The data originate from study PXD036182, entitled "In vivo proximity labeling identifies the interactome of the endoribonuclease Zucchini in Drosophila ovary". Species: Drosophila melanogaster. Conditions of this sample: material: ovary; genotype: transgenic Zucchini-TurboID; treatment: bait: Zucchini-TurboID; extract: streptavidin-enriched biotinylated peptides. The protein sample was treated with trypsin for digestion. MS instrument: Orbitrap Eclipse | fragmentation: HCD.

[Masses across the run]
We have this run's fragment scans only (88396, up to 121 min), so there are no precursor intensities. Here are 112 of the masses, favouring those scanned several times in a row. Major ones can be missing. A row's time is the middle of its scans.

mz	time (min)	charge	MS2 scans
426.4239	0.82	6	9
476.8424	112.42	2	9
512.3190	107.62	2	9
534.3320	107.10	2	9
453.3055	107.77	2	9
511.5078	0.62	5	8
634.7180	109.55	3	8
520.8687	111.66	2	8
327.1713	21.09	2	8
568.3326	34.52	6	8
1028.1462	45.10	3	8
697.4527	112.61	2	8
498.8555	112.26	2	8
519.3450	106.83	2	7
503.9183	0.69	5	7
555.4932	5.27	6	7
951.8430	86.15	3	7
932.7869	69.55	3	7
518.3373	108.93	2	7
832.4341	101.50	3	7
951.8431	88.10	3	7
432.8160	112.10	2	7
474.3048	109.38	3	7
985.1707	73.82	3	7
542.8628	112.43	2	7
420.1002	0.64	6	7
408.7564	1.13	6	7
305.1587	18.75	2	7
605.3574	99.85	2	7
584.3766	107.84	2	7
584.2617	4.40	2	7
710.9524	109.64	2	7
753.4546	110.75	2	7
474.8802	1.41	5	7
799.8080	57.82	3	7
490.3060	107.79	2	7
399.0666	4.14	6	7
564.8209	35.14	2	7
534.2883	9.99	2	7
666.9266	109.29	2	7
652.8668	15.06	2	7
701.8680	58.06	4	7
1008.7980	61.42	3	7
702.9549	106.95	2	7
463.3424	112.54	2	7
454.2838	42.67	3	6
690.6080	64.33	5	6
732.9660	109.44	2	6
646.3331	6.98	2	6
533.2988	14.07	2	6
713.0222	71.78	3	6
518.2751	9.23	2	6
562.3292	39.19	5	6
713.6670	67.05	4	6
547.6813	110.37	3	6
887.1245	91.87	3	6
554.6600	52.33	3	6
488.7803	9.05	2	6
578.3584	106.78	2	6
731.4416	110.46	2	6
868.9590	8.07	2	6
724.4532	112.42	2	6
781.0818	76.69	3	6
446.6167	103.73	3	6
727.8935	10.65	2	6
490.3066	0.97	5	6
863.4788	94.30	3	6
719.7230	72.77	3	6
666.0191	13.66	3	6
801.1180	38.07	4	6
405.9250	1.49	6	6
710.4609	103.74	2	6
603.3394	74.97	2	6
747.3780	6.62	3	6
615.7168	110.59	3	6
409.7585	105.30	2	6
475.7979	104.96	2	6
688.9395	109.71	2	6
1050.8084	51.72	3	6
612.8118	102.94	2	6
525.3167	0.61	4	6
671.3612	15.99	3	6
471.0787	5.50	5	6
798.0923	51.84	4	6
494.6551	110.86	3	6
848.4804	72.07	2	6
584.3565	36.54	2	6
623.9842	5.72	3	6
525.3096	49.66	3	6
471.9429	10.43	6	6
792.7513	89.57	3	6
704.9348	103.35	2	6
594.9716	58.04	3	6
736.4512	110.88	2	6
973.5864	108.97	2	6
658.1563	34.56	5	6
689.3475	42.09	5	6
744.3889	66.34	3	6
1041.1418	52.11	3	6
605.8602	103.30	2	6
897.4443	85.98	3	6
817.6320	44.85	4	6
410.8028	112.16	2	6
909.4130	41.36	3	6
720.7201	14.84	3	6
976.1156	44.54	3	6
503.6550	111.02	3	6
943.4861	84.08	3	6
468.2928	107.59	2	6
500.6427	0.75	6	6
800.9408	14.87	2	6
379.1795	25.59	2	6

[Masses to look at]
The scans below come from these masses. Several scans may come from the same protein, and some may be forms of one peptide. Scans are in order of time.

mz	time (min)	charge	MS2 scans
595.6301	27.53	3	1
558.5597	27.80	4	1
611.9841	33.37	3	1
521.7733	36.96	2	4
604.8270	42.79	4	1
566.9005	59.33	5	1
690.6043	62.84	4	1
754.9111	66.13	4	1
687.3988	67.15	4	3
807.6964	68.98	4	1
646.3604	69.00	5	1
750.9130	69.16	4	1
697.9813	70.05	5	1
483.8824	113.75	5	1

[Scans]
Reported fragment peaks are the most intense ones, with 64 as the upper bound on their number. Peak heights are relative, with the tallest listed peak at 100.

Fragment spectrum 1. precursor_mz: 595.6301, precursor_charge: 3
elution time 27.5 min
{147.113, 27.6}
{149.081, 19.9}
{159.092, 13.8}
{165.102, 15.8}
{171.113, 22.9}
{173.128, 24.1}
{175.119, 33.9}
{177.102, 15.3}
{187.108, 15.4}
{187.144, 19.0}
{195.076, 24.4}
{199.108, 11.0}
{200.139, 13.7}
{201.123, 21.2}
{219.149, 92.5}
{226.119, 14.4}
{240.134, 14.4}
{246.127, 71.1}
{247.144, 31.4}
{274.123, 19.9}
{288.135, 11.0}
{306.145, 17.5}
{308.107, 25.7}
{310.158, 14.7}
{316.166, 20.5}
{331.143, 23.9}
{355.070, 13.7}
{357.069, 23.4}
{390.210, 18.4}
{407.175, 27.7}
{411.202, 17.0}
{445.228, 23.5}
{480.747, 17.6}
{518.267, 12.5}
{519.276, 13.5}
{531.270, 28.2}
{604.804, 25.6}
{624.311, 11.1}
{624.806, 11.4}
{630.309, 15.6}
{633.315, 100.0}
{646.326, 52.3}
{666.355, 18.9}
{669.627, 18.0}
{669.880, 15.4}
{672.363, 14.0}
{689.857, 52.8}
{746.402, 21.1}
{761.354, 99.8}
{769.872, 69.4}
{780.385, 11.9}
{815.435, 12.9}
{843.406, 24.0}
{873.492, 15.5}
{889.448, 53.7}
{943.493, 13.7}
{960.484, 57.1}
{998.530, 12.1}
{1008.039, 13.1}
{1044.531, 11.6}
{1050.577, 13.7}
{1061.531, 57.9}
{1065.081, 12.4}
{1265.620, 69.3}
Leading candidate: VFC(cam)IGFTAKDQQSQR 99%
Source protein: Small ribosomal subunit protein eS1 (RpS3A, P55830)
Fragment matches:
{147.113, 27.6} [unassigned]
{149.081, 19.9} [unassigned]
{159.092, 13.8} [unassigned]
{165.102, 15.8} [unassigned]
{171.113, 22.9} [internal IG]
{173.128, 24.1} [unassigned]
{175.119, 33.9} [y1]
{177.102, 15.3} [unassigned]
{187.108, 15.4} [unassigned]
{187.144, 19.0} [unassigned]
{195.076, 24.4} [unassigned]
{199.108, 11.0} [unassigned]
{200.139, 13.7} [internal AK]
{201.123, 21.2} [unassigned]
{219.149, 92.5} [a2]
{226.119, 14.4} [unassigned]
{240.134, 14.4} [unassigned]
{246.127, 71.1} [internal C(cam)I-CO]
{247.144, 31.4} [b2]
{274.123, 19.9} [internal C(cam)I]
{288.135, 11.0} [internal GFT-H2O]
{306.145, 17.5} [internal GFT]
{308.107, 25.7} [internal FC(cam)]
{310.158, 14.7} [unassigned]
{316.166, 20.5} [unassigned]
{331.143, 23.9} [internal C(cam)IG]
{355.070, 13.7} [unassigned]
{357.069, 23.4} [unassigned]
{390.210, 18.4} [y3]
{407.175, 27.7} [b3]
{411.202, 17.0} [unassigned]
{445.228, 23.5} [y7 2+]
{480.747, 17.6} [y8 2+]
{518.267, 12.5} [y4]
{519.276, 13.5} [unassigned]
{531.270, 28.2} [y9 2+]
{604.804, 25.6} [y10 2+]
{624.311, 11.1} [y11-H2O 2+]
{624.806, 11.4} [y11-NH3 2+]
{630.309, 15.6} [unassigned]
{633.315, 100.0} [y11 2+]
{646.326, 52.3} [y5]
{666.355, 18.9} [unassigned]
{669.627, 18.0} [unassigned]
{669.880, 15.4} [unassigned]
{672.363, 14.0} [unassigned]
{689.857, 52.8} [y12 2+]
{746.402, 21.1} [unassigned]
{761.354, 99.8} [y6]
{769.872, 69.4} [y13 2+]
{780.385, 11.9} [unassigned]
{815.435, 12.9} [unassigned]
{843.406, 24.0} [y14 2+]
{873.492, 15.5} [unassigned]
{889.448, 53.7} [y7]
{943.493, 13.7} [unassigned]
{960.484, 57.1} [y8]
{998.530, 12.1} [unassigned]
{1008.039, 13.1} [unassigned]
{1044.531, 11.6} [unassigned]
{1050.577, 13.7} [unassigned]
{1061.531, 57.9} [y9]
{1065.081, 12.4} [unassigned]
{1265.620, 69.3} [y11]

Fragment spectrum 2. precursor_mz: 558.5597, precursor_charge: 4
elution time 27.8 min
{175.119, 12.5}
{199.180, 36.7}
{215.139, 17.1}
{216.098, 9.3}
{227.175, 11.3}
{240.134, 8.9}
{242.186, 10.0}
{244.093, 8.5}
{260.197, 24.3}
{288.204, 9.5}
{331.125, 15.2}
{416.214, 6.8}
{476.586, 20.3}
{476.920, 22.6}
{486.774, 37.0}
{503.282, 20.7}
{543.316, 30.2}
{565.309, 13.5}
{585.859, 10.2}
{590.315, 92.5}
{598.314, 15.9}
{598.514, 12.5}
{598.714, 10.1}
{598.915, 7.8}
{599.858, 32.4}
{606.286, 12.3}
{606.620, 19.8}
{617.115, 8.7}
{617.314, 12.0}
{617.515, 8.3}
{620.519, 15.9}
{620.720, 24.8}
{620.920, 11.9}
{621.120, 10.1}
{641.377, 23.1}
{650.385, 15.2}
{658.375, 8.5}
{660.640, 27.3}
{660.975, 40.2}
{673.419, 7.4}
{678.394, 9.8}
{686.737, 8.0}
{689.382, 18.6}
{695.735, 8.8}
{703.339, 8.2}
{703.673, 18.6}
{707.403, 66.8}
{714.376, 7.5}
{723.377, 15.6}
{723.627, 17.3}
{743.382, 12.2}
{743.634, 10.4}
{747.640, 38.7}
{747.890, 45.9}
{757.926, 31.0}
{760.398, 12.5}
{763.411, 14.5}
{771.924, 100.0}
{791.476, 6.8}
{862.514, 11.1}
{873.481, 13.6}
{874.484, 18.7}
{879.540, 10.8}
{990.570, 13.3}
Leading candidate: KIRARMTDIITNEVSGADLK 99%
Source protein: Small ribosomal subunit protein eS1 (RpS3A, P55830)
Fragment matches:
{175.119, 12.5} [unassigned]
{199.180, 36.7} [unassigned]
{215.139, 17.1} [unassigned]
{216.098, 9.3} [internal SGA]
{227.175, 11.3} [unassigned]
{240.134, 8.9} [unassigned]
{242.186, 10.0} [b2]
{244.093, 8.5} [internal GAD]
{260.197, 24.3} [y2]
{288.204, 9.5} [unassigned]
{331.125, 15.2} [internal SGAD]
{416.214, 6.8} [unassigned]
{476.586, 20.3} [unassigned]
{476.920, 22.6} [unassigned]
{486.774, 37.0} [b8 2+]
{503.282, 20.7} [y5]
{543.316, 30.2} [b9 2+]
{565.309, 13.5} [unassigned]
{585.859, 10.2} [unassigned]
{590.315, 92.5} [y6]
{598.314, 15.9} [unassigned]
{598.514, 12.5} [unassigned]
{598.714, 10.1} [unassigned]
{598.915, 7.8} [unassigned]
{599.858, 32.4} [b10 2+]
{606.286, 12.3} [unassigned]
{606.620, 19.8} [unassigned]
{617.115, 8.7} [unassigned]
{617.314, 12.0} [unassigned]
{617.515, 8.3} [unassigned]
{620.519, 15.9} [unassigned]
{620.720, 24.8} [unassigned]
{620.920, 11.9} [unassigned]
{621.120, 10.1} [unassigned]
{641.377, 23.1} [b11-H2O 2+]
{650.385, 15.2} [b11 2+]
{658.375, 8.5} [unassigned]
{660.640, 27.3} [unassigned]
{660.975, 40.2} [unassigned]
{673.419, 7.4} [unassigned]
{678.394, 9.8} [unassigned]
{686.737, 8.0} [unassigned]
{689.382, 18.6} [y7]
{695.735, 8.8} [unassigned]
{703.339, 8.2} [unassigned]
{703.673, 18.6} [unassigned]
{707.403, 66.8} [b12 2+]
{714.376, 7.5} [unassigned]
{723.377, 15.6} [unassigned]
{723.627, 17.3} [unassigned]
{743.382, 12.2} [unassigned]
{743.634, 10.4} [unassigned]
{747.640, 38.7} [unassigned]
{747.890, 45.9} [unassigned]
{757.926, 31.0} [unassigned]
{760.398, 12.5} [unassigned]
{763.411, 14.5} [b13-NH3 2+]
{771.924, 100.0} [b13 2+]
{791.476, 6.8} [unassigned]
{862.514, 11.1} [unassigned]
{873.481, 13.6} [unassigned]
{874.484, 18.7} [unassigned]
{879.540, 10.8} [unassigned]
{990.570, 13.3} [unassigned]

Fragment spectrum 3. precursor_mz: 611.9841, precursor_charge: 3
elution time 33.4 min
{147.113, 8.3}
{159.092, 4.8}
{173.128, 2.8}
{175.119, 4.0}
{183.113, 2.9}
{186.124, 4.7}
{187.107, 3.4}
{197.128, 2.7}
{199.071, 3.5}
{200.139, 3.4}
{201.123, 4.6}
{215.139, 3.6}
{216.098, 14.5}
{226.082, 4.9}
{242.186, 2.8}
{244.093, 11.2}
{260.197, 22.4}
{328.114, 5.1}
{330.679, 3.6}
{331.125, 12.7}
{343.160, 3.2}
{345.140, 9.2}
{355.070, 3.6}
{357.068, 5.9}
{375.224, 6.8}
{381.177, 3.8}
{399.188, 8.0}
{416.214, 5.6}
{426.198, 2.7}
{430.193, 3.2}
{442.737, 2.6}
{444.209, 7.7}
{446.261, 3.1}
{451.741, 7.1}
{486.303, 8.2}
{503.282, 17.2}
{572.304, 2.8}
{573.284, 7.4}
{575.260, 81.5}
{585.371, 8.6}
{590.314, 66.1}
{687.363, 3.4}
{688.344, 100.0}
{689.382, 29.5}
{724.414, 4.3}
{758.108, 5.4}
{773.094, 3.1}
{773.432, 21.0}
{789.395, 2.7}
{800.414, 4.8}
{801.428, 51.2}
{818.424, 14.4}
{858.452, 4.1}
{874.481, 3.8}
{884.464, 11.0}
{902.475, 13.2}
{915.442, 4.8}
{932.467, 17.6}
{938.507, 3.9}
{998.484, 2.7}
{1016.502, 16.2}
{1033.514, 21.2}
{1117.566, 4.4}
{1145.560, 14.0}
Relative to scan 2, the neutral mass is about 397.28 Da lighter. The peaks in common include scan 2's y2, y5, y6 and y7. Shifted by that mass, divided by the ion's charge: scan 2's b11 2+ to 451.741 (b8 2+ here), b13 2+ to 573.284 (b10 2+ here).
Leading candidate: ARMTDIITNEVSGADLK 99%
Source protein: Small ribosomal subunit protein eS1 (RpS3A, P55830)
Fragment matches:
{147.113, 8.3} [y1]
{159.092, 4.8} [unassigned]
{173.128, 2.8} [unassigned]
{175.119, 4.0} [unassigned]
{183.113, 2.9} [unassigned]
{186.124, 4.7} [unassigned]
{187.107, 3.4} [internal VS]
{197.128, 2.7} [internal IT-H2O]
{199.071, 3.5} [unassigned]
{200.139, 3.4} [unassigned]
{201.123, 4.6} [unassigned]
{215.139, 3.6} [internal IT]
{216.098, 14.5} [internal TN]
{226.082, 4.9} [internal NE-H2O]
{242.186, 2.8} [y2-H2O]
{244.093, 11.2} [internal NE]
{260.197, 22.4} [y2]
{328.114, 5.1} [unassigned]
{330.679, 3.6} [unassigned]
{331.125, 12.7} [internal SGAD]
{343.160, 3.2} [internal NEV]
{345.140, 9.2} [internal TNE]
{355.070, 3.6} [unassigned]
{357.068, 5.9} [unassigned]
{375.224, 6.8} [y3]
{381.177, 3.8} [unassigned]
{399.188, 8.0} [unassigned]
{416.214, 5.6} [unassigned]
{426.198, 2.7} [unassigned]
{430.193, 3.2} [internal NEVS]
{442.737, 2.6} [b8-H2O 2+]
{444.209, 7.7} [internal TNEV]
{446.261, 3.1} [y4]
{451.741, 7.1} [b8 2+]
{486.303, 8.2} [unassigned]
{503.282, 17.2} [y5]
{572.304, 2.8} [y6-H2O]
{573.284, 7.4} [b10 2+]
{575.260, 81.5} [b5]
{585.371, 8.6} [unassigned]
{590.314, 66.1} [y6]
{687.363, 3.4} [unassigned]
{688.344, 100.0} [b6]
{689.382, 29.5} [y7]
{724.414, 4.3} [unassigned]
{758.108, 5.4} [unassigned]
{773.094, 3.1} [unassigned]
{773.432, 21.0} [a7]
{789.395, 2.7} [unassigned]
{800.414, 4.8} [y8-H2O]
{801.428, 51.2} [b7]
{818.424, 14.4} [y8]
{858.452, 4.1} [unassigned]
{874.481, 3.8} [a8]
{884.464, 11.0} [b8-H2O]
{902.475, 13.2} [b8]
{915.442, 4.8} [y9-NH3]
{932.467, 17.6} [y9]
{938.507, 3.9} [unassigned]
{998.484, 2.7} [unassigned]
{1016.502, 16.2} [unassigned]
{1033.514, 21.2} [y10]
{1117.566, 4.4} [a10]
{1145.560, 14.0} [b10]

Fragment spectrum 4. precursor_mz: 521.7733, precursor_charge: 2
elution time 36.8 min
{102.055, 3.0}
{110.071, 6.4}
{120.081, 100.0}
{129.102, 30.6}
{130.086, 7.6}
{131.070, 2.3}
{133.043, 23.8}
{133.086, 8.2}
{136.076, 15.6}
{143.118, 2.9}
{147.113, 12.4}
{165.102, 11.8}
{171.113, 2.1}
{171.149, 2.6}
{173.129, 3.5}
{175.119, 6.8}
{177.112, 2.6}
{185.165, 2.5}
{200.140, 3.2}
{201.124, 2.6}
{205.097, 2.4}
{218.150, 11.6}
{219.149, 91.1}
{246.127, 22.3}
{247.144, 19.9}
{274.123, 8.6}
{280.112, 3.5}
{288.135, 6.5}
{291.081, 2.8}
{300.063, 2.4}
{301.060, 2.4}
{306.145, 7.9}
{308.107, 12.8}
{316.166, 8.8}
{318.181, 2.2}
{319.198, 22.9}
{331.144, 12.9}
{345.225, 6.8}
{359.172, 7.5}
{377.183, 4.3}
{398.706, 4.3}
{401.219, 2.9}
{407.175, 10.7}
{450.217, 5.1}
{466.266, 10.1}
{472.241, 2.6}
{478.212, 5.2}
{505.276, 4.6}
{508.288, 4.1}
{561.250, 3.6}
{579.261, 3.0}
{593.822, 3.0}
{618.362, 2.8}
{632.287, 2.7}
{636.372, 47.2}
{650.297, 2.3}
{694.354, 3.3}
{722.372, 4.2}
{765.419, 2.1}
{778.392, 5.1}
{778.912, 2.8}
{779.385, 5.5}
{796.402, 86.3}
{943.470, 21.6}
Compared with scan 1, this peptide measures about 742.34 Da lighter. The peaks in common include that scan's b2 and b3. Moved by the same mass, divided by the ion's charge: that scan's y7 to 147.113 (y1 here), y8 to 218.150 (y2 here), y9 to 319.198 (y3 here), y13 2+ to 398.706 (y7 2+ here), y14 2+ to 472.241 (y8 2+ here).
Leading candidate: VFC(cam)IGFTAK 99%
Source protein: Small ribosomal subunit protein eS1 (RpS3A, P55830)
Fragment matches:
{102.055, 3.0} [unassigned]
{110.071, 6.4} [unassigned]
{120.081, 100.0} [imm. F]
{129.102, 30.6} [y1-H2O]
{130.086, 7.6} [y1-NH3]
{131.070, 2.3} [unassigned]
{133.043, 23.8} [imm. C(cam)]
{133.086, 8.2} [unassigned]
{136.076, 15.6} [unassigned]
{143.118, 2.9} [internal IG-CO]
{147.113, 12.4} [y1]
{165.102, 11.8} [unassigned]
{171.113, 2.1} [internal IG]
{171.149, 2.6} [unassigned]
{173.129, 3.5} [unassigned]
{175.119, 6.8} [unassigned]
{177.112, 2.6} [unassigned]
{185.165, 2.5} [unassigned]
{200.140, 3.2} [y2-H2O]
{201.124, 2.6} [y2-NH3]
{205.097, 2.4} [internal GF]
{218.150, 11.6} [y2]
{219.149, 91.1} [a2]
{246.127, 22.3} [internal C(cam)I-CO]
{247.144, 19.9} [b2]
{274.123, 8.6} [internal C(cam)I]
{280.112, 3.5} [internal FC(cam)-CO]
{288.135, 6.5} [internal GFT-H2O]
{291.081, 2.8} [unassigned]
{300.063, 2.4} [unassigned]
{301.060, 2.4} [unassigned]
{306.145, 7.9} [internal GFT]
{308.107, 12.8} [internal FC(cam)]
{316.166, 8.8} [unassigned]
{318.181, 2.2} [internal IGF]
{319.198, 22.9} [y3]
{331.144, 12.9} [internal C(cam)IG]
{345.225, 6.8} [unassigned]
{359.172, 7.5} [unassigned]
{377.183, 4.3} [internal GFTA]
{398.706, 4.3} [y7 2+]
{401.219, 2.9} [unassigned]
{407.175, 10.7} [b3]
{450.217, 5.1} [unassigned]
{466.266, 10.1} [y4]
{472.241, 2.6} [y8 2+]
{478.212, 5.2} [internal FC(cam)IG]
{505.276, 4.6} [y5-H2O]
{508.288, 4.1} [unassigned]
{561.250, 3.6} [unassigned]
{579.261, 3.0} [unassigned]
{593.822, 3.0} [unassigned]
{618.362, 2.8} [y6-H2O]
{632.287, 2.7} [unassigned]
{636.372, 47.2} [y6]
{650.297, 2.3} [unassigned]
{694.354, 3.3} [unassigned]
{722.372, 4.2} [unassigned]
{765.419, 2.1} [unassigned]
{778.392, 5.1} [y7-H2O]
{778.912, 2.8} [unassigned]
{779.385, 5.5} [unassigned]
{796.402, 86.3} [y7]
{943.470, 21.6} [y8]

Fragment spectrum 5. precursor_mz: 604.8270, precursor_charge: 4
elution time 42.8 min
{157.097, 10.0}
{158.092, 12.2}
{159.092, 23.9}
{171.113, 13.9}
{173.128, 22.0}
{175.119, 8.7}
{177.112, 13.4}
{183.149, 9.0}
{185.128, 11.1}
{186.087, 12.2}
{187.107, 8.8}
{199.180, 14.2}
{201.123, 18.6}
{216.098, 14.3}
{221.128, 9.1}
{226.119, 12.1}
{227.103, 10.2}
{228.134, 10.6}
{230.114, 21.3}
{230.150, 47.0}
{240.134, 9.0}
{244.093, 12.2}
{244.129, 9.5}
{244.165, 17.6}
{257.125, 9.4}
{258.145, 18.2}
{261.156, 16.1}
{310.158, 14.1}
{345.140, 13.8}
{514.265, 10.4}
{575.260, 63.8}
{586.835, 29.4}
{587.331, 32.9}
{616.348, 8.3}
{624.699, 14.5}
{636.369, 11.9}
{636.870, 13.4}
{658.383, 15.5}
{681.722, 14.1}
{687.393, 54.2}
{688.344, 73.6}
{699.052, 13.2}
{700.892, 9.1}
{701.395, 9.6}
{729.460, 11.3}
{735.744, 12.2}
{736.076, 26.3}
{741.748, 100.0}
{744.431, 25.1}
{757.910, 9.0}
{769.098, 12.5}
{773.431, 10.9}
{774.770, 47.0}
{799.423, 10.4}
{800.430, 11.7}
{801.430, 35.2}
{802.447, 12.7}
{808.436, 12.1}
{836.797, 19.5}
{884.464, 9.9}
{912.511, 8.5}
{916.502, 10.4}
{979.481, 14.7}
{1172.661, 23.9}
Relative to scan 3, this peptide measures about 582.35 Da heavier. The peaks in common include that scan's b5, b6 and b7. Shifted by that mass: scan 3's y1 to 729.460 (y6 here), y6 to 1172.661 (y11 here).
Leading candidate: ARMTDIITNEVSGADLKQLVNK 90%
Source protein: Small ribosomal subunit protein eS1 (RpS3A, P55830)
Fragment matches:
{157.097, 10.0} [unassigned]
{158.092, 12.2} [unassigned]
{159.092, 23.9} [unassigned]
{171.113, 13.9} [unassigned]
{173.128, 22.0} [unassigned]
{175.119, 8.7} [unassigned]
{177.112, 13.4} [unassigned]
{183.149, 9.0} [unassigned]
{185.128, 11.1} [unassigned]
{186.087, 12.2} [unassigned]
{187.107, 8.8} [unassigned]
{199.180, 14.2} [unassigned]
{201.123, 18.6} [unassigned]
{216.098, 14.3} [internal SGA]
{221.128, 9.1} [unassigned]
{226.119, 12.1} [unassigned]
{227.103, 10.2} [unassigned]
{228.134, 10.6} [unassigned]
{230.114, 21.3} [unassigned]
{230.150, 47.0} [unassigned]
{240.134, 9.0} [unassigned]
{244.093, 12.2} [internal GAD]
{244.129, 9.5} [y2-NH3]
{244.165, 17.6} [unassigned]
{257.125, 9.4} [unassigned]
{258.145, 18.2} [unassigned]
{261.156, 16.1} [y2]
{310.158, 14.1} [unassigned]
{345.140, 13.8} [internal TNE]
{514.265, 10.4} [unassigned]
{575.260, 63.8} [b5]
{586.835, 29.4} [y11 2+]
{587.331, 32.9} [y11 2+ M+1]
{616.348, 8.3} [unassigned]
{624.699, 14.5} [unassigned]
{636.369, 11.9} [y12 2+]
{636.870, 13.4} [y12 2+ M+1]
{658.383, 15.5} [unassigned]
{681.722, 14.1} [unassigned]
{687.393, 54.2} [unassigned]
{688.344, 73.6} [b6]
{699.052, 13.2} [unassigned]
{700.892, 9.1} [y13 2+]
{701.395, 9.6} [y13 2+ M+1]
{729.460, 11.3} [y6]
{735.744, 12.2} [unassigned]
{736.076, 26.3} [unassigned]
{741.748, 100.0} [unassigned]
{744.431, 25.1} [unassigned]
{757.910, 9.0} [y14 2+]
{769.098, 12.5} [unassigned]
{773.431, 10.9} [a7]
{774.770, 47.0} [unassigned]
{799.423, 10.4} [y15-H2O 2+]
{800.430, 11.7} [unassigned]
{801.430, 35.2} [b7]
{802.447, 12.7} [unassigned]
{808.436, 12.1} [y15 2+]
{836.797, 19.5} [unassigned]
{884.464, 9.9} [b8-H2O]
{912.511, 8.5} [y17-H2O 2+]
{916.502, 10.4} [unassigned]
{979.481, 14.7} [unassigned]
{1172.661, 23.9} [y11]

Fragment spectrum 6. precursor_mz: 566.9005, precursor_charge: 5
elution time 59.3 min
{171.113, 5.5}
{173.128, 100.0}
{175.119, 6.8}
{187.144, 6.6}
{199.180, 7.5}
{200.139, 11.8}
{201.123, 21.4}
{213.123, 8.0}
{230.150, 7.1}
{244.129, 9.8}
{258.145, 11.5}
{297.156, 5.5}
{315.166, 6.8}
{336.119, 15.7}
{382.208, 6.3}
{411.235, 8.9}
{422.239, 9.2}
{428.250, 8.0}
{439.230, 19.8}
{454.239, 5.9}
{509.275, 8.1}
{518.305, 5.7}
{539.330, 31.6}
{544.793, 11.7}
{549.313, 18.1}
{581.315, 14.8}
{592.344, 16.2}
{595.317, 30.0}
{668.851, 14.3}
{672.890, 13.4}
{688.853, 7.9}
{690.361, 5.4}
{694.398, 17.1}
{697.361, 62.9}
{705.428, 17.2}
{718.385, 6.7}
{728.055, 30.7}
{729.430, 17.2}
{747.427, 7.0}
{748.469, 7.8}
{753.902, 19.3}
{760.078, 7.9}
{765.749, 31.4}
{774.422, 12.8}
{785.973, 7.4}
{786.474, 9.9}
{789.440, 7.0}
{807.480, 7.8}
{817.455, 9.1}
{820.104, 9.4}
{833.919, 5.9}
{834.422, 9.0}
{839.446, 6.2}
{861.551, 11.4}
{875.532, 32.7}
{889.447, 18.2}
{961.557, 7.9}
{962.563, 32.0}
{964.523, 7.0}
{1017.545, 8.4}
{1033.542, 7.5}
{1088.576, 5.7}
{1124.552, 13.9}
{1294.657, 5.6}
Leading candidate: TVDGYLLRVFC(cam)IGFTAKDQQSQRK 99%
Source protein: Small ribosomal subunit protein eS1 (RpS3A, P55830)
Fragment matches:
{171.113, 5.5} [internal IG]
{173.128, 100.0} [a2]
{175.119, 6.8} [unassigned]
{187.144, 6.6} [unassigned]
{199.180, 7.5} [unassigned]
{200.139, 11.8} [internal AK]
{201.123, 21.4} [b2]
{213.123, 8.0} [unassigned]
{230.150, 7.1} [unassigned]
{244.129, 9.8} [internal KD]
{258.145, 11.5} [unassigned]
{297.156, 5.5} [y7 3+]
{315.166, 6.8} [internal AKD]
{336.119, 15.7} [internal DGY]
{382.208, 6.3} [unassigned]
{411.235, 8.9} [unassigned]
{422.239, 9.2} [unassigned]
{428.250, 8.0} [unassigned]
{439.230, 19.8} [unassigned]
{454.239, 5.9} [unassigned]
{509.275, 8.1} [y8 2+]
{518.305, 5.7} [y4]
{539.330, 31.6} [unassigned]
{544.793, 11.7} [y9 2+]
{549.313, 18.1} [unassigned]
{581.315, 14.8} [unassigned]
{592.344, 16.2} [unassigned]
{595.317, 30.0} [y10 2+]
{668.851, 14.3} [y11 2+]
{672.890, 13.4} [unassigned]
{688.853, 7.9} [y12-NH3 2+]
{690.361, 5.4} [y17 3+]
{694.398, 17.1} [unassigned]
{697.361, 62.9} [y12 2+]
{705.428, 17.2} [unassigned]
{718.385, 6.7} [unassigned]
{728.055, 30.7} [y18 3+]
{729.430, 17.2} [unassigned]
{747.427, 7.0} [unassigned]
{748.469, 7.8} [unassigned]
{753.902, 19.3} [y13 2+]
{760.078, 7.9} [unassigned]
{765.749, 31.4} [y19 3+]
{774.422, 12.8} [y6]
{785.973, 7.4} [unassigned]
{786.474, 9.9} [unassigned]
{789.440, 7.0} [unassigned]
{807.480, 7.8} [unassigned]
{817.455, 9.1} [unassigned]
{820.104, 9.4} [y20 3+]
{833.919, 5.9} [y14 2+]
{834.422, 9.0} [y14 2+ M+1]
{839.446, 6.2} [unassigned]
{861.551, 11.4} [unassigned]
{875.532, 32.7} [unassigned]
{889.447, 18.2} [y7]
{961.557, 7.9} [unassigned]
{962.563, 32.0} [unassigned]
{964.523, 7.0} [unassigned]
{1017.545, 8.4} [y8]
{1033.542, 7.5} [unassigned]
{1088.576, 5.7} [y9]
{1124.552, 13.9} [unassigned]
{1294.657, 5.6} [unassigned]

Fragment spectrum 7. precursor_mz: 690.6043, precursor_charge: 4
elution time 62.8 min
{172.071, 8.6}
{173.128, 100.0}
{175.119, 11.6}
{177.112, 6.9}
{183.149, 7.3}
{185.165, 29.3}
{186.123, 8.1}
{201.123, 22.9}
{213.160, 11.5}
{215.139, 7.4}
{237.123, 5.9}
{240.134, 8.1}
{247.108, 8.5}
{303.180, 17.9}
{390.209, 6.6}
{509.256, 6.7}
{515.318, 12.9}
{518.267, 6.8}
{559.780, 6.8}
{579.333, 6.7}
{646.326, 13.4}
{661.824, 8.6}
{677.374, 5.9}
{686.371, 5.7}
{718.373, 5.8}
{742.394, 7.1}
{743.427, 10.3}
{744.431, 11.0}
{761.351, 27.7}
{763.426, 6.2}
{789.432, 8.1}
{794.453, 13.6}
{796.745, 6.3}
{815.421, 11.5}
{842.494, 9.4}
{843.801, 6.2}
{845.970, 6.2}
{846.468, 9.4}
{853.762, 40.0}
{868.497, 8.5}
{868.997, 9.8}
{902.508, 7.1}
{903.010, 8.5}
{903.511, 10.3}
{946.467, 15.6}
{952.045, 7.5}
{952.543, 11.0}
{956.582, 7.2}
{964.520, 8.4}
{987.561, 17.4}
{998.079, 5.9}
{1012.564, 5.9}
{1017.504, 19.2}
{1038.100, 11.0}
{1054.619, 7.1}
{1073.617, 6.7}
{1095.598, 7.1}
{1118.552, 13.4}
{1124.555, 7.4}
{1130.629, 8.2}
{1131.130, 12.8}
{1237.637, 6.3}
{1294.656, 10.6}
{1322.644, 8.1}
Compared with scan 6, the neutral mass is about 71.08 Da lighter. Recurring here: scan 6's b2. Moved by the same mass, divided by the ion's charge: that scan's y8 to 946.467 (y7 here), y9 to 1017.504 (y8 here), y9 2+ to 509.256 (y8 2+ here), y10 2+ to 559.780 (y9 2+ here), y12 2+ to 661.824 (y11 2+ here).
Leading candidate: TVDGYLLRVFC(cam)IGFTAK(cam)DQQSQR 90%
Source protein: Small ribosomal subunit protein eS1 (RpS3A, P55830)
Fragment matches:
{172.071, 8.6} [unassigned]
{173.128, 100.0} [a2]
{175.119, 11.6} [y1]
{177.112, 6.9} [unassigned]
{183.149, 7.3} [unassigned]
{185.165, 29.3} [unassigned]
{186.123, 8.1} [unassigned]
{201.123, 22.9} [b2]
{213.160, 11.5} [unassigned]
{215.139, 7.4} [unassigned]
{237.123, 5.9} [unassigned]
{240.134, 8.1} [unassigned]
{247.108, 8.5} [unassigned]
{303.180, 17.9} [y2]
{390.209, 6.6} [y3]
{509.256, 6.7} [y8 2+]
{515.318, 12.9} [unassigned]
{518.267, 6.8} [y4]
{559.780, 6.8} [y9 2+]
{579.333, 6.7} [unassigned]
{646.326, 13.4} [y5]
{661.824, 8.6} [y11 2+]
{677.374, 5.9} [unassigned]
{686.371, 5.7} [unassigned]
{718.373, 5.8} [y12 2+]
{742.394, 7.1} [unassigned]
{743.427, 10.3} [unassigned]
{744.431, 11.0} [unassigned]
{761.351, 27.7} [y6]
{763.426, 6.2} [unassigned]
{789.432, 8.1} [unassigned]
{794.453, 13.6} [unassigned]
{796.745, 6.3} [unassigned]
{815.421, 11.5} [y20 3+]
{842.494, 9.4} [unassigned]
{843.801, 6.2} [unassigned]
{845.970, 6.2} [unassigned]
{846.468, 9.4} [unassigned]
{853.762, 40.0} [y21 3+]
{868.497, 8.5} [unassigned]
{868.997, 9.8} [unassigned]
{902.508, 7.1} [unassigned]
{903.010, 8.5} [unassigned]
{903.511, 10.3} [unassigned]
{946.467, 15.6} [y7]
{952.045, 7.5} [unassigned]
{952.543, 11.0} [unassigned]
{956.582, 7.2} [unassigned]
{964.520, 8.4} [unassigned]
{987.561, 17.4} [unassigned]
{998.079, 5.9} [unassigned]
{1012.564, 5.9} [unassigned]
{1017.504, 19.2} [y8]
{1038.100, 11.0} [unassigned]
{1054.619, 7.1} [unassigned]
{1073.617, 6.7} [unassigned]
{1095.598, 7.1} [unassigned]
{1118.552, 13.4} [y9]
{1124.555, 7.4} [unassigned]
{1130.629, 8.2} [unassigned]
{1131.130, 12.8} [unassigned]
{1237.637, 6.3} [unassigned]
{1294.656, 10.6} [unassigned]
{1322.644, 8.1} [y11]

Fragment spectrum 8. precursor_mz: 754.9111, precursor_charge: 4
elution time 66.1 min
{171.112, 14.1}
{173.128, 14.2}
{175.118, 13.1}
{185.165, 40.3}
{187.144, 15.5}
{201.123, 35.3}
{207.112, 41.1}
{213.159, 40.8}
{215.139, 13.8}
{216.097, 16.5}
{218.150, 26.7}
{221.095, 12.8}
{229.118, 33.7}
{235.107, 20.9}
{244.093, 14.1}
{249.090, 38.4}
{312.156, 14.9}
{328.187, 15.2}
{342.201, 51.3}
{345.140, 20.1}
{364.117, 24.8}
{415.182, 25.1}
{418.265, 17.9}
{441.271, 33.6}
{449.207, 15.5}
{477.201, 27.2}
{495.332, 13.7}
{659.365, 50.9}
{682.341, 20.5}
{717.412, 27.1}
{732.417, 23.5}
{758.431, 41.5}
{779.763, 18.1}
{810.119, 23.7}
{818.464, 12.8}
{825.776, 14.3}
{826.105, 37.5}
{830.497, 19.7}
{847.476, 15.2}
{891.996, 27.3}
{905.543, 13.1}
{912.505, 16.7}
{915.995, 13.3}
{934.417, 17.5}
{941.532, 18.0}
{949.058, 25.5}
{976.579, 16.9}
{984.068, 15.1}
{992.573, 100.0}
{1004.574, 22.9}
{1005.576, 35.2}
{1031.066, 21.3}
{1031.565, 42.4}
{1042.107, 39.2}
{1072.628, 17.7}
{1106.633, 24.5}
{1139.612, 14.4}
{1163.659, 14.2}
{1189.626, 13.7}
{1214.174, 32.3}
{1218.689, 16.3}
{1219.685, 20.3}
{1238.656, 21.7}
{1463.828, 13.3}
Leading candidate: M(ox)TDIITNEVSGADLKQLVNKLALDSIAK 99%
Source protein: Small ribosomal subunit protein eS1 (RpS3A, P55830)
Fragment matches:
{171.112, 14.1} [unassigned]
{173.128, 14.2} [unassigned]
{175.118, 13.1} [unassigned]
{185.165, 40.3} [unassigned]
{187.144, 15.5} [unassigned]
{201.123, 35.3} [y2-NH3]
{207.112, 41.1} [unassigned]
{213.159, 40.8} [unassigned]
{215.139, 13.8} [unassigned]
{216.097, 16.5} [internal SGA]
{218.150, 26.7} [y2]
{221.095, 12.8} [a2]
{229.118, 33.7} [unassigned]
{235.107, 20.9} [unassigned]
{244.093, 14.1} [internal GAD]
{249.090, 38.4} [b2]
{312.156, 14.9} [unassigned]
{328.187, 15.2} [unassigned]
{342.201, 51.3} [internal DII]
{345.140, 20.1} [internal TNE]
{364.117, 24.8} [b3]
{415.182, 25.1} [unassigned]
{418.265, 17.9} [y4]
{441.271, 33.6} [unassigned]
{449.207, 15.5} [a4]
{477.201, 27.2} [b4]
{495.332, 13.7} [unassigned]
{659.365, 50.9} [unassigned]
{682.341, 20.5} [unassigned]
{717.412, 27.1} [y7]
{732.417, 23.5} [unassigned]
{758.431, 41.5} [unassigned]
{779.763, 18.1} [unassigned]
{810.119, 23.7} [unassigned]
{818.464, 12.8} [unassigned]
{825.776, 14.3} [unassigned]
{826.105, 37.5} [unassigned]
{830.497, 19.7} [y8]
{847.476, 15.2} [y24 3+]
{891.996, 27.3} [unassigned]
{905.543, 13.1} [unassigned]
{912.505, 16.7} [unassigned]
{915.995, 13.3} [unassigned]
{934.417, 17.5} [b8]
{941.532, 18.0} [unassigned]
{949.058, 25.5} [y18 2+]
{976.579, 16.9} [unassigned]
{984.068, 15.1} [y19-NH3 2+]
{992.573, 100.0} [y19 2+]
{1004.574, 22.9} [unassigned]
{1005.576, 35.2} [unassigned]
{1031.066, 21.3} [unassigned]
{1031.565, 42.4} [unassigned]
{1042.107, 39.2} [y20 2+]
{1072.628, 17.7} [y10]
{1106.633, 24.5} [y21 2+]
{1139.612, 14.4} [unassigned]
{1163.659, 14.2} [y22 2+]
{1189.626, 13.7} [unassigned]
{1214.174, 32.3} [y23 2+]
{1218.689, 16.3} [unassigned]
{1219.685, 20.3} [unassigned]
{1238.656, 21.7} [unassigned]
{1463.828, 13.3} [unassigned]

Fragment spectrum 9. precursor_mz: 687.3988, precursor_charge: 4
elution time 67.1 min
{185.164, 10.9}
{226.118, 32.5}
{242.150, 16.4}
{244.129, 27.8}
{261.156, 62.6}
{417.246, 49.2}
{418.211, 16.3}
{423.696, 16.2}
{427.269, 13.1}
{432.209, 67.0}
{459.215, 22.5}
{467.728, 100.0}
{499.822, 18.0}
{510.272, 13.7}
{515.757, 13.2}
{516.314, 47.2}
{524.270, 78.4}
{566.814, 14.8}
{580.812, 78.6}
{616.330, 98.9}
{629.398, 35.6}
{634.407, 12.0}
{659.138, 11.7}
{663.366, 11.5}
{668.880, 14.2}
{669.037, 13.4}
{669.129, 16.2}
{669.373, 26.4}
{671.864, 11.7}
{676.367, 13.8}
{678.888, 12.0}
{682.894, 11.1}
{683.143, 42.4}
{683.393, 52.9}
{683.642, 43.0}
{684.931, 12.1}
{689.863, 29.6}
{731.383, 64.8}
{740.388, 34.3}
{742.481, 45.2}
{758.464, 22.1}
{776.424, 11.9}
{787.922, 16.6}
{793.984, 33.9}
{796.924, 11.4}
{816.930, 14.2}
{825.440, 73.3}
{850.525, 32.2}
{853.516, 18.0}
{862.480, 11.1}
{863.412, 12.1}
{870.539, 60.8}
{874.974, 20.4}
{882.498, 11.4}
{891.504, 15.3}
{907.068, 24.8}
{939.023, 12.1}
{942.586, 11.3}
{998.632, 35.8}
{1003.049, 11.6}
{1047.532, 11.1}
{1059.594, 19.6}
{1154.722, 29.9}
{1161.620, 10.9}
Leading candidate: no peptide assigned

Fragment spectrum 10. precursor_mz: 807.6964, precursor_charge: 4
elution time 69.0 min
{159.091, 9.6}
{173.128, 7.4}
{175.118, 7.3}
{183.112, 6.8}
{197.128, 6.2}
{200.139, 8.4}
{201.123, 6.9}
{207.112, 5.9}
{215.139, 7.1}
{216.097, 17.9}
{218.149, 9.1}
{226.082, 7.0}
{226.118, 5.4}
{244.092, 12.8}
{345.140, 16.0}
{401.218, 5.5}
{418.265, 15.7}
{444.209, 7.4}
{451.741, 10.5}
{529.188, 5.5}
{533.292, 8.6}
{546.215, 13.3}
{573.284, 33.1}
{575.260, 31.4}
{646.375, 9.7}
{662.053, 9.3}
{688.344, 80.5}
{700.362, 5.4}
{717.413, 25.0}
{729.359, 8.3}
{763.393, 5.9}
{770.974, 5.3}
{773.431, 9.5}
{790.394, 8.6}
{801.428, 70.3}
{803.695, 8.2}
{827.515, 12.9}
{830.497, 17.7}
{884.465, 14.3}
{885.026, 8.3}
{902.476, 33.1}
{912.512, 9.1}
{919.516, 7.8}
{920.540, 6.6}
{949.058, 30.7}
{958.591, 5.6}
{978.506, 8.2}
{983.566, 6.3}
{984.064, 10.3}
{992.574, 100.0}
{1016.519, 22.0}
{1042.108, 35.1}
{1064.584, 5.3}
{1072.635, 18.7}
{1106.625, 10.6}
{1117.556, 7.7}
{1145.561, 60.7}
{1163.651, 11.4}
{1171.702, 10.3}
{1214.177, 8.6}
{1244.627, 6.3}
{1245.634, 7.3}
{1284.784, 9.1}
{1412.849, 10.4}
Compared with scan 5, this peptide measures about 811.48 Da heavier. Recurring here: that scan's b5, b6 and b7. Moved by the same mass, divided by the ion's charge: scan 5's y2 to 1072.635 (y10 here), y11 2+ to 992.574 (y19 2+ here), y12 2+ to 1042.108 (y20 2+ here), y13 2+ to 1106.625 (y21 2+ here), y14 2+ to 1163.651 (y22 2+ here).
Leading candidate: ARMTDIITNEVSGADLKQLVNKLALDSIAK 99%
Source protein: Small ribosomal subunit protein eS1 (RpS3A, P55830)
Fragment matches:
{159.091, 9.6} [unassigned]
{173.128, 7.4} [unassigned]
{175.118, 7.3} [unassigned]
{183.112, 6.8} [unassigned]
{197.128, 6.2} [internal IT-H2O]
{200.139, 8.4} [y2-H2O]
{201.123, 6.9} [y2-NH3]
{207.112, 5.9} [unassigned]
{215.139, 7.1} [internal IT]
{216.097, 17.9} [internal TN]
{218.149, 9.1} [y2]
{226.082, 7.0} [internal NE-H2O]
{226.118, 5.4} [unassigned]
{244.092, 12.8} [internal NE]
{345.140, 16.0} [internal TNE]
{401.218, 5.5} [b7 2+]
{418.265, 15.7} [y4]
{444.209, 7.4} [internal TNEV]
{451.741, 10.5} [b8 2+]
{529.188, 5.5} [unassigned]
{533.292, 8.6} [y5]
{546.215, 13.3} [unassigned]
{573.284, 33.1} [b10 2+]
{575.260, 31.4} [b5]
{646.375, 9.7} [y6]
{662.053, 9.3} [y19 3+]
{688.344, 80.5} [b6]
{700.362, 5.4} [unassigned]
{717.413, 25.0} [y7]
{729.359, 8.3} [unassigned]
{763.393, 5.9} [unassigned]
{770.974, 5.3} [y14 2+]
{773.431, 9.5} [a7]
{790.394, 8.6} [unassigned]
{801.428, 70.3} [b7]
{803.695, 8.2} [unassigned]
{827.515, 12.9} [y15 2+]
{830.497, 17.7} [y8]
{884.465, 14.3} [b8-H2O]
{885.026, 8.3} [y16 2+]
{902.476, 33.1} [b8]
{912.512, 9.1} [unassigned]
{919.516, 7.8} [unassigned]
{920.540, 6.6} [y17 2+]
{949.058, 30.7} [y18 2+]
{958.591, 5.6} [y9]
{978.506, 8.2} [unassigned]
{983.566, 6.3} [y19-H2O 2+]
{984.064, 10.3} [y19-NH3 2+]
{992.574, 100.0} [y19 2+]
{1016.519, 22.0} [b9]
{1042.108, 35.1} [y20 2+]
{1064.584, 5.3} [unassigned]
{1072.635, 18.7} [y10]
{1106.625, 10.6} [y21 2+]
{1117.556, 7.7} [unassigned]
{1145.561, 60.7} [b10]
{1163.651, 11.4} [y22 2+]
{1171.702, 10.3} [y11]
{1214.177, 8.6} [y23 2+]
{1244.627, 6.3} [b11]
{1245.634, 7.3} [b11 M+1]
{1284.784, 9.1} [y12]
{1412.849, 10.4} [y13]

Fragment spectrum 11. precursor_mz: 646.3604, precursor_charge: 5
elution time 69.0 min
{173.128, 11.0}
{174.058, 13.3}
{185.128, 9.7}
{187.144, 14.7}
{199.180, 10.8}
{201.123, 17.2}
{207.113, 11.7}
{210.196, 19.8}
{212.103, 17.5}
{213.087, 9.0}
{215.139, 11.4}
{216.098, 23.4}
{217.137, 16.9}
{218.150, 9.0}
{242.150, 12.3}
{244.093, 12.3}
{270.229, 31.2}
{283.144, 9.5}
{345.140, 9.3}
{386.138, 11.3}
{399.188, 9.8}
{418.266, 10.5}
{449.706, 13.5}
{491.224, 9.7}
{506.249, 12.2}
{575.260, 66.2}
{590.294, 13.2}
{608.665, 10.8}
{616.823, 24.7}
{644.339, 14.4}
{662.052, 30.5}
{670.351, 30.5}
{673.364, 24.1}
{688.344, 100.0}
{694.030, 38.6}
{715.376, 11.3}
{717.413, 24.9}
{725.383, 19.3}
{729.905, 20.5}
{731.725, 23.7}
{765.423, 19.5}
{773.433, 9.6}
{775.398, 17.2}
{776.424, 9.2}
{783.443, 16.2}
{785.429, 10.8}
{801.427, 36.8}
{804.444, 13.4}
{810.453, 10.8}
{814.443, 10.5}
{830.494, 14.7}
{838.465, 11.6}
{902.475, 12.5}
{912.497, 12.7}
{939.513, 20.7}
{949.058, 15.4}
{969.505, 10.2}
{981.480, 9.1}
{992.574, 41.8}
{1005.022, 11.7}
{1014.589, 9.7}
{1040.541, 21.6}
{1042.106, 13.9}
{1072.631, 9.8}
Same neutral mass as scan 10, at another charge and at about the same time. Shared peaks include scan 10's y4, y7, y8, y10, y18 2+, y19 2+, y19 3+ and y20 2+.
Leading candidate: ARMTDIITNEVSGADLKQLVNKLALDSIAK 90%
Source protein: Small ribosomal subunit protein eS1 (RpS3A, P55830)
Fragment matches:
{173.128, 11.0} [unassigned]
{174.058, 13.3} [unassigned]
{185.128, 9.7} [unassigned]
{187.144, 14.7} [unassigned]
{199.180, 10.8} [unassigned]
{201.123, 17.2} [y2-NH3]
{207.113, 11.7} [unassigned]
{210.196, 19.8} [unassigned]
{212.103, 17.5} [unassigned]
{213.087, 9.0} [unassigned]
{215.139, 11.4} [unassigned]
{216.098, 23.4} [internal SGA]
{217.137, 16.9} [unassigned]
{218.150, 9.0} [y2]
{242.150, 12.3} [unassigned]
{244.093, 12.3} [internal GAD]
{270.229, 31.2} [unassigned]
{283.144, 9.5} [unassigned]
{345.140, 9.3} [internal TNE]
{386.138, 11.3} [unassigned]
{399.188, 9.8} [unassigned]
{418.266, 10.5} [y4]
{449.706, 13.5} [unassigned]
{491.224, 9.7} [unassigned]
{506.249, 12.2} [unassigned]
{575.260, 66.2} [b5]
{590.294, 13.2} [unassigned]
{608.665, 10.8} [unassigned]
{616.823, 24.7} [unassigned]
{644.339, 14.4} [unassigned]
{662.052, 30.5} [y19 3+]
{670.351, 30.5} [unassigned]
{673.364, 24.1} [unassigned]
{688.344, 100.0} [b6]
{694.030, 38.6} [unassigned]
{715.376, 11.3} [unassigned]
{717.413, 24.9} [y7]
{725.383, 19.3} [unassigned]
{729.905, 20.5} [unassigned]
{731.725, 23.7} [unassigned]
{765.423, 19.5} [unassigned]
{773.433, 9.6} [a7]
{775.398, 17.2} [unassigned]
{776.424, 9.2} [unassigned]
{783.443, 16.2} [unassigned]
{785.429, 10.8} [unassigned]
{801.427, 36.8} [b7]
{804.444, 13.4} [unassigned]
{810.453, 10.8} [unassigned]
{814.443, 10.5} [unassigned]
{830.494, 14.7} [y8]
{838.465, 11.6} [unassigned]
{902.475, 12.5} [b8]
{912.497, 12.7} [unassigned]
{939.513, 20.7} [unassigned]
{949.058, 15.4} [y18 2+]
{969.505, 10.2} [unassigned]
{981.480, 9.1} [unassigned]
{992.574, 41.8} [y19 2+]
{1005.022, 11.7} [unassigned]
{1014.589, 9.7} [unassigned]
{1040.541, 21.6} [unassigned]
{1042.106, 13.9} [y20 2+]
{1072.631, 9.8} [y10]

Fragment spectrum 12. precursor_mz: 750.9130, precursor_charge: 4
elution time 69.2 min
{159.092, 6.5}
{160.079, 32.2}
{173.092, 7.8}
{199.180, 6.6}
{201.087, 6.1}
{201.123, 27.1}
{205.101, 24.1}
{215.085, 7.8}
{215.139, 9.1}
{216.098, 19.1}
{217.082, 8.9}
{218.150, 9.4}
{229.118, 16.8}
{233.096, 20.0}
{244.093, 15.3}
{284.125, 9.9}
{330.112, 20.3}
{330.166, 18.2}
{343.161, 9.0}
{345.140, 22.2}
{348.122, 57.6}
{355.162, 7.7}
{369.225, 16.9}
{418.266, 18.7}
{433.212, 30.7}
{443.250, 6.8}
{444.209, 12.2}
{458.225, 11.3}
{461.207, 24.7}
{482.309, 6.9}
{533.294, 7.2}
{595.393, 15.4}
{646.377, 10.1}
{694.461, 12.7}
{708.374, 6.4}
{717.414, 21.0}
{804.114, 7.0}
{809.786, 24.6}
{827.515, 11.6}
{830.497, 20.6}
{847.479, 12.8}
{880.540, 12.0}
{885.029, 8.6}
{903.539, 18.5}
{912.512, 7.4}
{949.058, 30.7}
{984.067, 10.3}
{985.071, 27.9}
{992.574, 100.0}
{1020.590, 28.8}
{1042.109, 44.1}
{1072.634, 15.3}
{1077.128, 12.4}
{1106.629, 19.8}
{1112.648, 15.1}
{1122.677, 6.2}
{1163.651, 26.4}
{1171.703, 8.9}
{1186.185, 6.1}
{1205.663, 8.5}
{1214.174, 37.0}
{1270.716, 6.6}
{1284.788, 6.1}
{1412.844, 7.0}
Relative to scan 8, the neutral mass is about 15.99 Da lighter. Shared peaks include scan 8's y10, y18 2+, y19 2+, y20 2+, y21 2+, y22 2+, y23 2+ and y24 3+. Moved by the same mass: scan 8's b2 to 233.096, b3 to 348.122, b4 to 461.207.
Leading candidate: MTDIITNEVSGADLKQLVNKLALDSIAK 99%
Source protein: Small ribosomal subunit protein eS1 (RpS3A, P55830)
Fragment matches:
{159.092, 6.5} [unassigned]
{160.079, 32.2} [unassigned]
{173.092, 7.8} [unassigned]
{199.180, 6.6} [unassigned]
{201.087, 6.1} [unassigned]
{201.123, 27.1} [y2-NH3]
{205.101, 24.1} [a2]
{215.085, 7.8} [b2-H2O]
{215.139, 9.1} [internal IT]
{216.098, 19.1} [internal TN]
{217.082, 8.9} [internal TD]
{218.150, 9.4} [y2]
{229.118, 16.8} [internal DI]
{233.096, 20.0} [b2]
{244.093, 15.3} [internal NE]
{284.125, 9.9} [unassigned]
{330.112, 20.3} [b3-H2O]
{330.166, 18.2} [internal TDI]
{343.161, 9.0} [internal NEV]
{345.140, 22.2} [internal TNE]
{348.122, 57.6} [b3]
{355.162, 7.7} [unassigned]
{369.225, 16.9} [unassigned]
{418.266, 18.7} [y4]
{433.212, 30.7} [a4]
{443.250, 6.8} [internal TDII]
{444.209, 12.2} [internal TNEV]
{458.225, 11.3} [internal ITNE]
{461.207, 24.7} [b4]
{482.309, 6.9} [unassigned]
{533.294, 7.2} [y5]
{595.393, 15.4} [unassigned]
{646.377, 10.1} [y6]
{694.461, 12.7} [unassigned]
{708.374, 6.4} [unassigned]
{717.414, 21.0} [y7]
{804.114, 7.0} [unassigned]
{809.786, 24.6} [y23 3+]
{827.515, 11.6} [y15 2+]
{830.497, 20.6} [y8]
{847.479, 12.8} [y24 3+]
{880.540, 12.0} [unassigned]
{885.029, 8.6} [y16 2+]
{903.539, 18.5} [unassigned]
{912.512, 7.4} [unassigned]
{949.058, 30.7} [y18 2+]
{984.067, 10.3} [y19-NH3 2+]
{985.071, 27.9} [unassigned]
{992.574, 100.0} [y19 2+]
{1020.590, 28.8} [unassigned]
{1042.109, 44.1} [y20 2+]
{1072.634, 15.3} [y10]
{1077.128, 12.4} [unassigned]
{1106.629, 19.8} [y21 2+]
{1112.648, 15.1} [unassigned]
{1122.677, 6.2} [unassigned]
{1163.651, 26.4} [y22 2+]
{1171.703, 8.9} [y11]
{1186.185, 6.1} [unassigned]
{1205.663, 8.5} [y23-NH3 2+]
{1214.174, 37.0} [y23 2+]
{1270.716, 6.6} [y24 2+]
{1284.788, 6.1} [y12]
{1412.844, 7.0} [y13]
Likely also present: EATAC(cam)TFALAYGSAVKQINKWVLLPPR [z=4] - 201.087 (b2); 369.225 (y3); 482.309 (y4); 595.393 (y5); 694.461 (y6); 880.540 (y7); 1122.677 (y9)

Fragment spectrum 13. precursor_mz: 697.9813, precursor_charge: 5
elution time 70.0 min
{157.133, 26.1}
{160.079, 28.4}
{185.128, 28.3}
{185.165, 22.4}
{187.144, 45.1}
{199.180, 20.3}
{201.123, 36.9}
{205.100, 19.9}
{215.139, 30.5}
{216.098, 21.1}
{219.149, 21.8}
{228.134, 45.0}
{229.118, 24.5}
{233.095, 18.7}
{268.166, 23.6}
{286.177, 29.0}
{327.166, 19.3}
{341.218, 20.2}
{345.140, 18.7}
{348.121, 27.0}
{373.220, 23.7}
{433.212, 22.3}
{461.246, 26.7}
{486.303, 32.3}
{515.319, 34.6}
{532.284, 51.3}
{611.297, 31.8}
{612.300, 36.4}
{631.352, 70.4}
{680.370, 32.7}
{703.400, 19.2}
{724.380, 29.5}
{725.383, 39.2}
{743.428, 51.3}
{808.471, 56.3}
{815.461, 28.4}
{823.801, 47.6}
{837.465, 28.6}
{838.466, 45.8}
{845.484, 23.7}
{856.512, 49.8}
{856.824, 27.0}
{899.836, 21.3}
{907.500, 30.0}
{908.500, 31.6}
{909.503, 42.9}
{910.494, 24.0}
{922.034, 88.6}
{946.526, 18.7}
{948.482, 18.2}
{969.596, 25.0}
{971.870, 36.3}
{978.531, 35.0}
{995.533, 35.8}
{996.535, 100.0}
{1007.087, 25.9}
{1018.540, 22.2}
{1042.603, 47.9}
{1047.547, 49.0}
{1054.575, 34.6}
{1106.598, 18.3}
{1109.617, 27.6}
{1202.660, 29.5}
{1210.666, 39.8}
Relative to scan 12, the neutral mass is about 485.25 Da heavier. Shared peaks include that scan's b2 and b3. Moved by the same mass: that scan's y2 to 703.400 (y6 here), y5 to 1018.540 (y9 here), y7 to 1202.660 (y11 here).
Leading candidate: MTDIITNEVSGADLKQLVNKLALDSIAKDIEK 90%
Source protein: Small ribosomal subunit protein eS1 (RpS3A, P55830)
Fragment matches:
{157.133, 26.1} [unassigned]
{160.079, 28.4} [unassigned]
{185.128, 28.3} [unassigned]
{185.165, 22.4} [unassigned]
{187.144, 45.1} [unassigned]
{199.180, 20.3} [unassigned]
{201.123, 36.9} [unassigned]
{205.100, 19.9} [a2]
{215.139, 30.5} [unassigned]
{216.098, 21.1} [unassigned]
{219.149, 21.8} [unassigned]
{228.134, 45.0} [unassigned]
{229.118, 24.5} [unassigned]
{233.095, 18.7} [b2]
{268.166, 23.6} [unassigned]
{286.177, 29.0} [unassigned]
{327.166, 19.3} [unassigned]
{341.218, 20.2} [unassigned]
{345.140, 18.7} [unassigned]
{348.121, 27.0} [b3]
{373.220, 23.7} [unassigned]
{433.212, 22.3} [unassigned]
{461.246, 26.7} [unassigned]
{486.303, 32.3} [unassigned]
{515.319, 34.6} [unassigned]
{532.284, 51.3} [unassigned]
{611.297, 31.8} [unassigned]
{612.300, 36.4} [unassigned]
{631.352, 70.4} [unassigned]
{680.370, 32.7} [unassigned]
{703.400, 19.2} [y6]
{724.380, 29.5} [b20 3+]
{725.383, 39.2} [unassigned]
{743.428, 51.3} [unassigned]
{808.471, 56.3} [unassigned]
{815.461, 28.4} [unassigned]
{823.801, 47.6} [y23 3+]
{837.465, 28.6} [unassigned]
{838.466, 45.8} [unassigned]
{845.484, 23.7} [unassigned]
{856.512, 49.8} [unassigned]
{856.824, 27.0} [y24 3+]
{899.836, 21.3} [y25 3+]
{907.500, 30.0} [unassigned]
{908.500, 31.6} [unassigned]
{909.503, 42.9} [unassigned]
{910.494, 24.0} [unassigned]
{922.034, 88.6} [unassigned]
{946.526, 18.7} [unassigned]
{948.482, 18.2} [unassigned]
{969.596, 25.0} [unassigned]
{971.870, 36.3} [unassigned]
{978.531, 35.0} [unassigned]
{995.533, 35.8} [unassigned]
{996.535, 100.0} [unassigned]
{1007.087, 25.9} [unassigned]
{1018.540, 22.2} [y9]
{1042.603, 47.9} [unassigned]
{1047.547, 49.0} [unassigned]
{1054.575, 34.6} [unassigned]
{1106.598, 18.3} [unassigned]
{1109.617, 27.6} [unassigned]
{1202.660, 29.5} [y11]
{1210.666, 39.8} [unassigned]
Likely also present: AITLSALIYC(cam)LR [z=2] - 185.128 (b2); 286.177 (b3); 611.297 (y4); 837.465 (y6); 908.500 (y7); 995.533 (y8)

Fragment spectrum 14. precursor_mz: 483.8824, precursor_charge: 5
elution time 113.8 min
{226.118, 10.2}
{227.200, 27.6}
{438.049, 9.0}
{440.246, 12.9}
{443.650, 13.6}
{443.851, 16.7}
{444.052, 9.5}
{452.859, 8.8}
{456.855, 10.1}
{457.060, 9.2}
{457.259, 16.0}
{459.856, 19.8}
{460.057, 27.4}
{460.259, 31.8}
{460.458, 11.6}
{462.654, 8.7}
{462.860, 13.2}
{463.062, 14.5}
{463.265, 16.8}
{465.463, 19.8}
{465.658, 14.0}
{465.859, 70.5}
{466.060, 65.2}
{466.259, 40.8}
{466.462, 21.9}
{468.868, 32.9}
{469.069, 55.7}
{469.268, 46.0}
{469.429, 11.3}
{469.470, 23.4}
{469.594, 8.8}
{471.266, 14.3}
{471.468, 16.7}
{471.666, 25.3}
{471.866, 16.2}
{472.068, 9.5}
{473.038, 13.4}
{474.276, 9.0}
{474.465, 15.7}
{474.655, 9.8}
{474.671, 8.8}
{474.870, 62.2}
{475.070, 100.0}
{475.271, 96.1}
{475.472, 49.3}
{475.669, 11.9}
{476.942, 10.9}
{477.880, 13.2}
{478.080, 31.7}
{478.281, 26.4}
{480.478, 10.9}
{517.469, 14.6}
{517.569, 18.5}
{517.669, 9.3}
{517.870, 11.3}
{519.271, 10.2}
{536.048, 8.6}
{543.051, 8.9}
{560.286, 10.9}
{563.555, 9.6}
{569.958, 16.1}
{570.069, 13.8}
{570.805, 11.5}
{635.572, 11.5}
Leading candidate: no confident match

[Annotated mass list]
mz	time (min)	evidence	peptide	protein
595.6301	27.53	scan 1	VFC(cam)IGFTAKDQQSQR	RpS3A
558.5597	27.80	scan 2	KIRARMTDIITNEVSGADLK	RpS3A
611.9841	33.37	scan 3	ARMTDIITNEVSGADLK	RpS3A
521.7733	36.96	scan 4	VFC(cam)IGFTAK	RpS3A
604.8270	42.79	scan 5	ARMTDIITNEVSGADLKQLVNK	RpS3A
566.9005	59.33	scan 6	TVDGYLLRVFC(cam)IGFTAKDQQSQRK	RpS3A
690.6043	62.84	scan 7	TVDGYLLRVFC(cam)IGFTAK(cam)DQQSQR	RpS3A
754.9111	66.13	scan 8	M(ox)TDIITNEVSGADLKQLVNKLALDSIAK	RpS3A
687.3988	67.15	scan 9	unlabelled	-
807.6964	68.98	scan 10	ARMTDIITNEVSGADLKQLVNKLALDSIAK	RpS3A
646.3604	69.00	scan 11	ARMTDIITNEVSGADLKQLVNKLALDSIAK	RpS3A
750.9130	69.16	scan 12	MTDIITNEVSGADLKQLVNKLALDSIAK	RpS3A
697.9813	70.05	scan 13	MTDIITNEVSGADLKQLVNKLALDSIAKDIEK	RpS3A
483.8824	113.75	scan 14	unlabelled	-

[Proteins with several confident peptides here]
- Scans 1, 2, 3, 4, 5, 6, 7, 8, 10, 11, 12 and 13: 10 peptides of Small ribosomal subunit protein eS1 (RpS3A, P55830). These scans cover residues 132-155 and 166-202 of its 268 residues.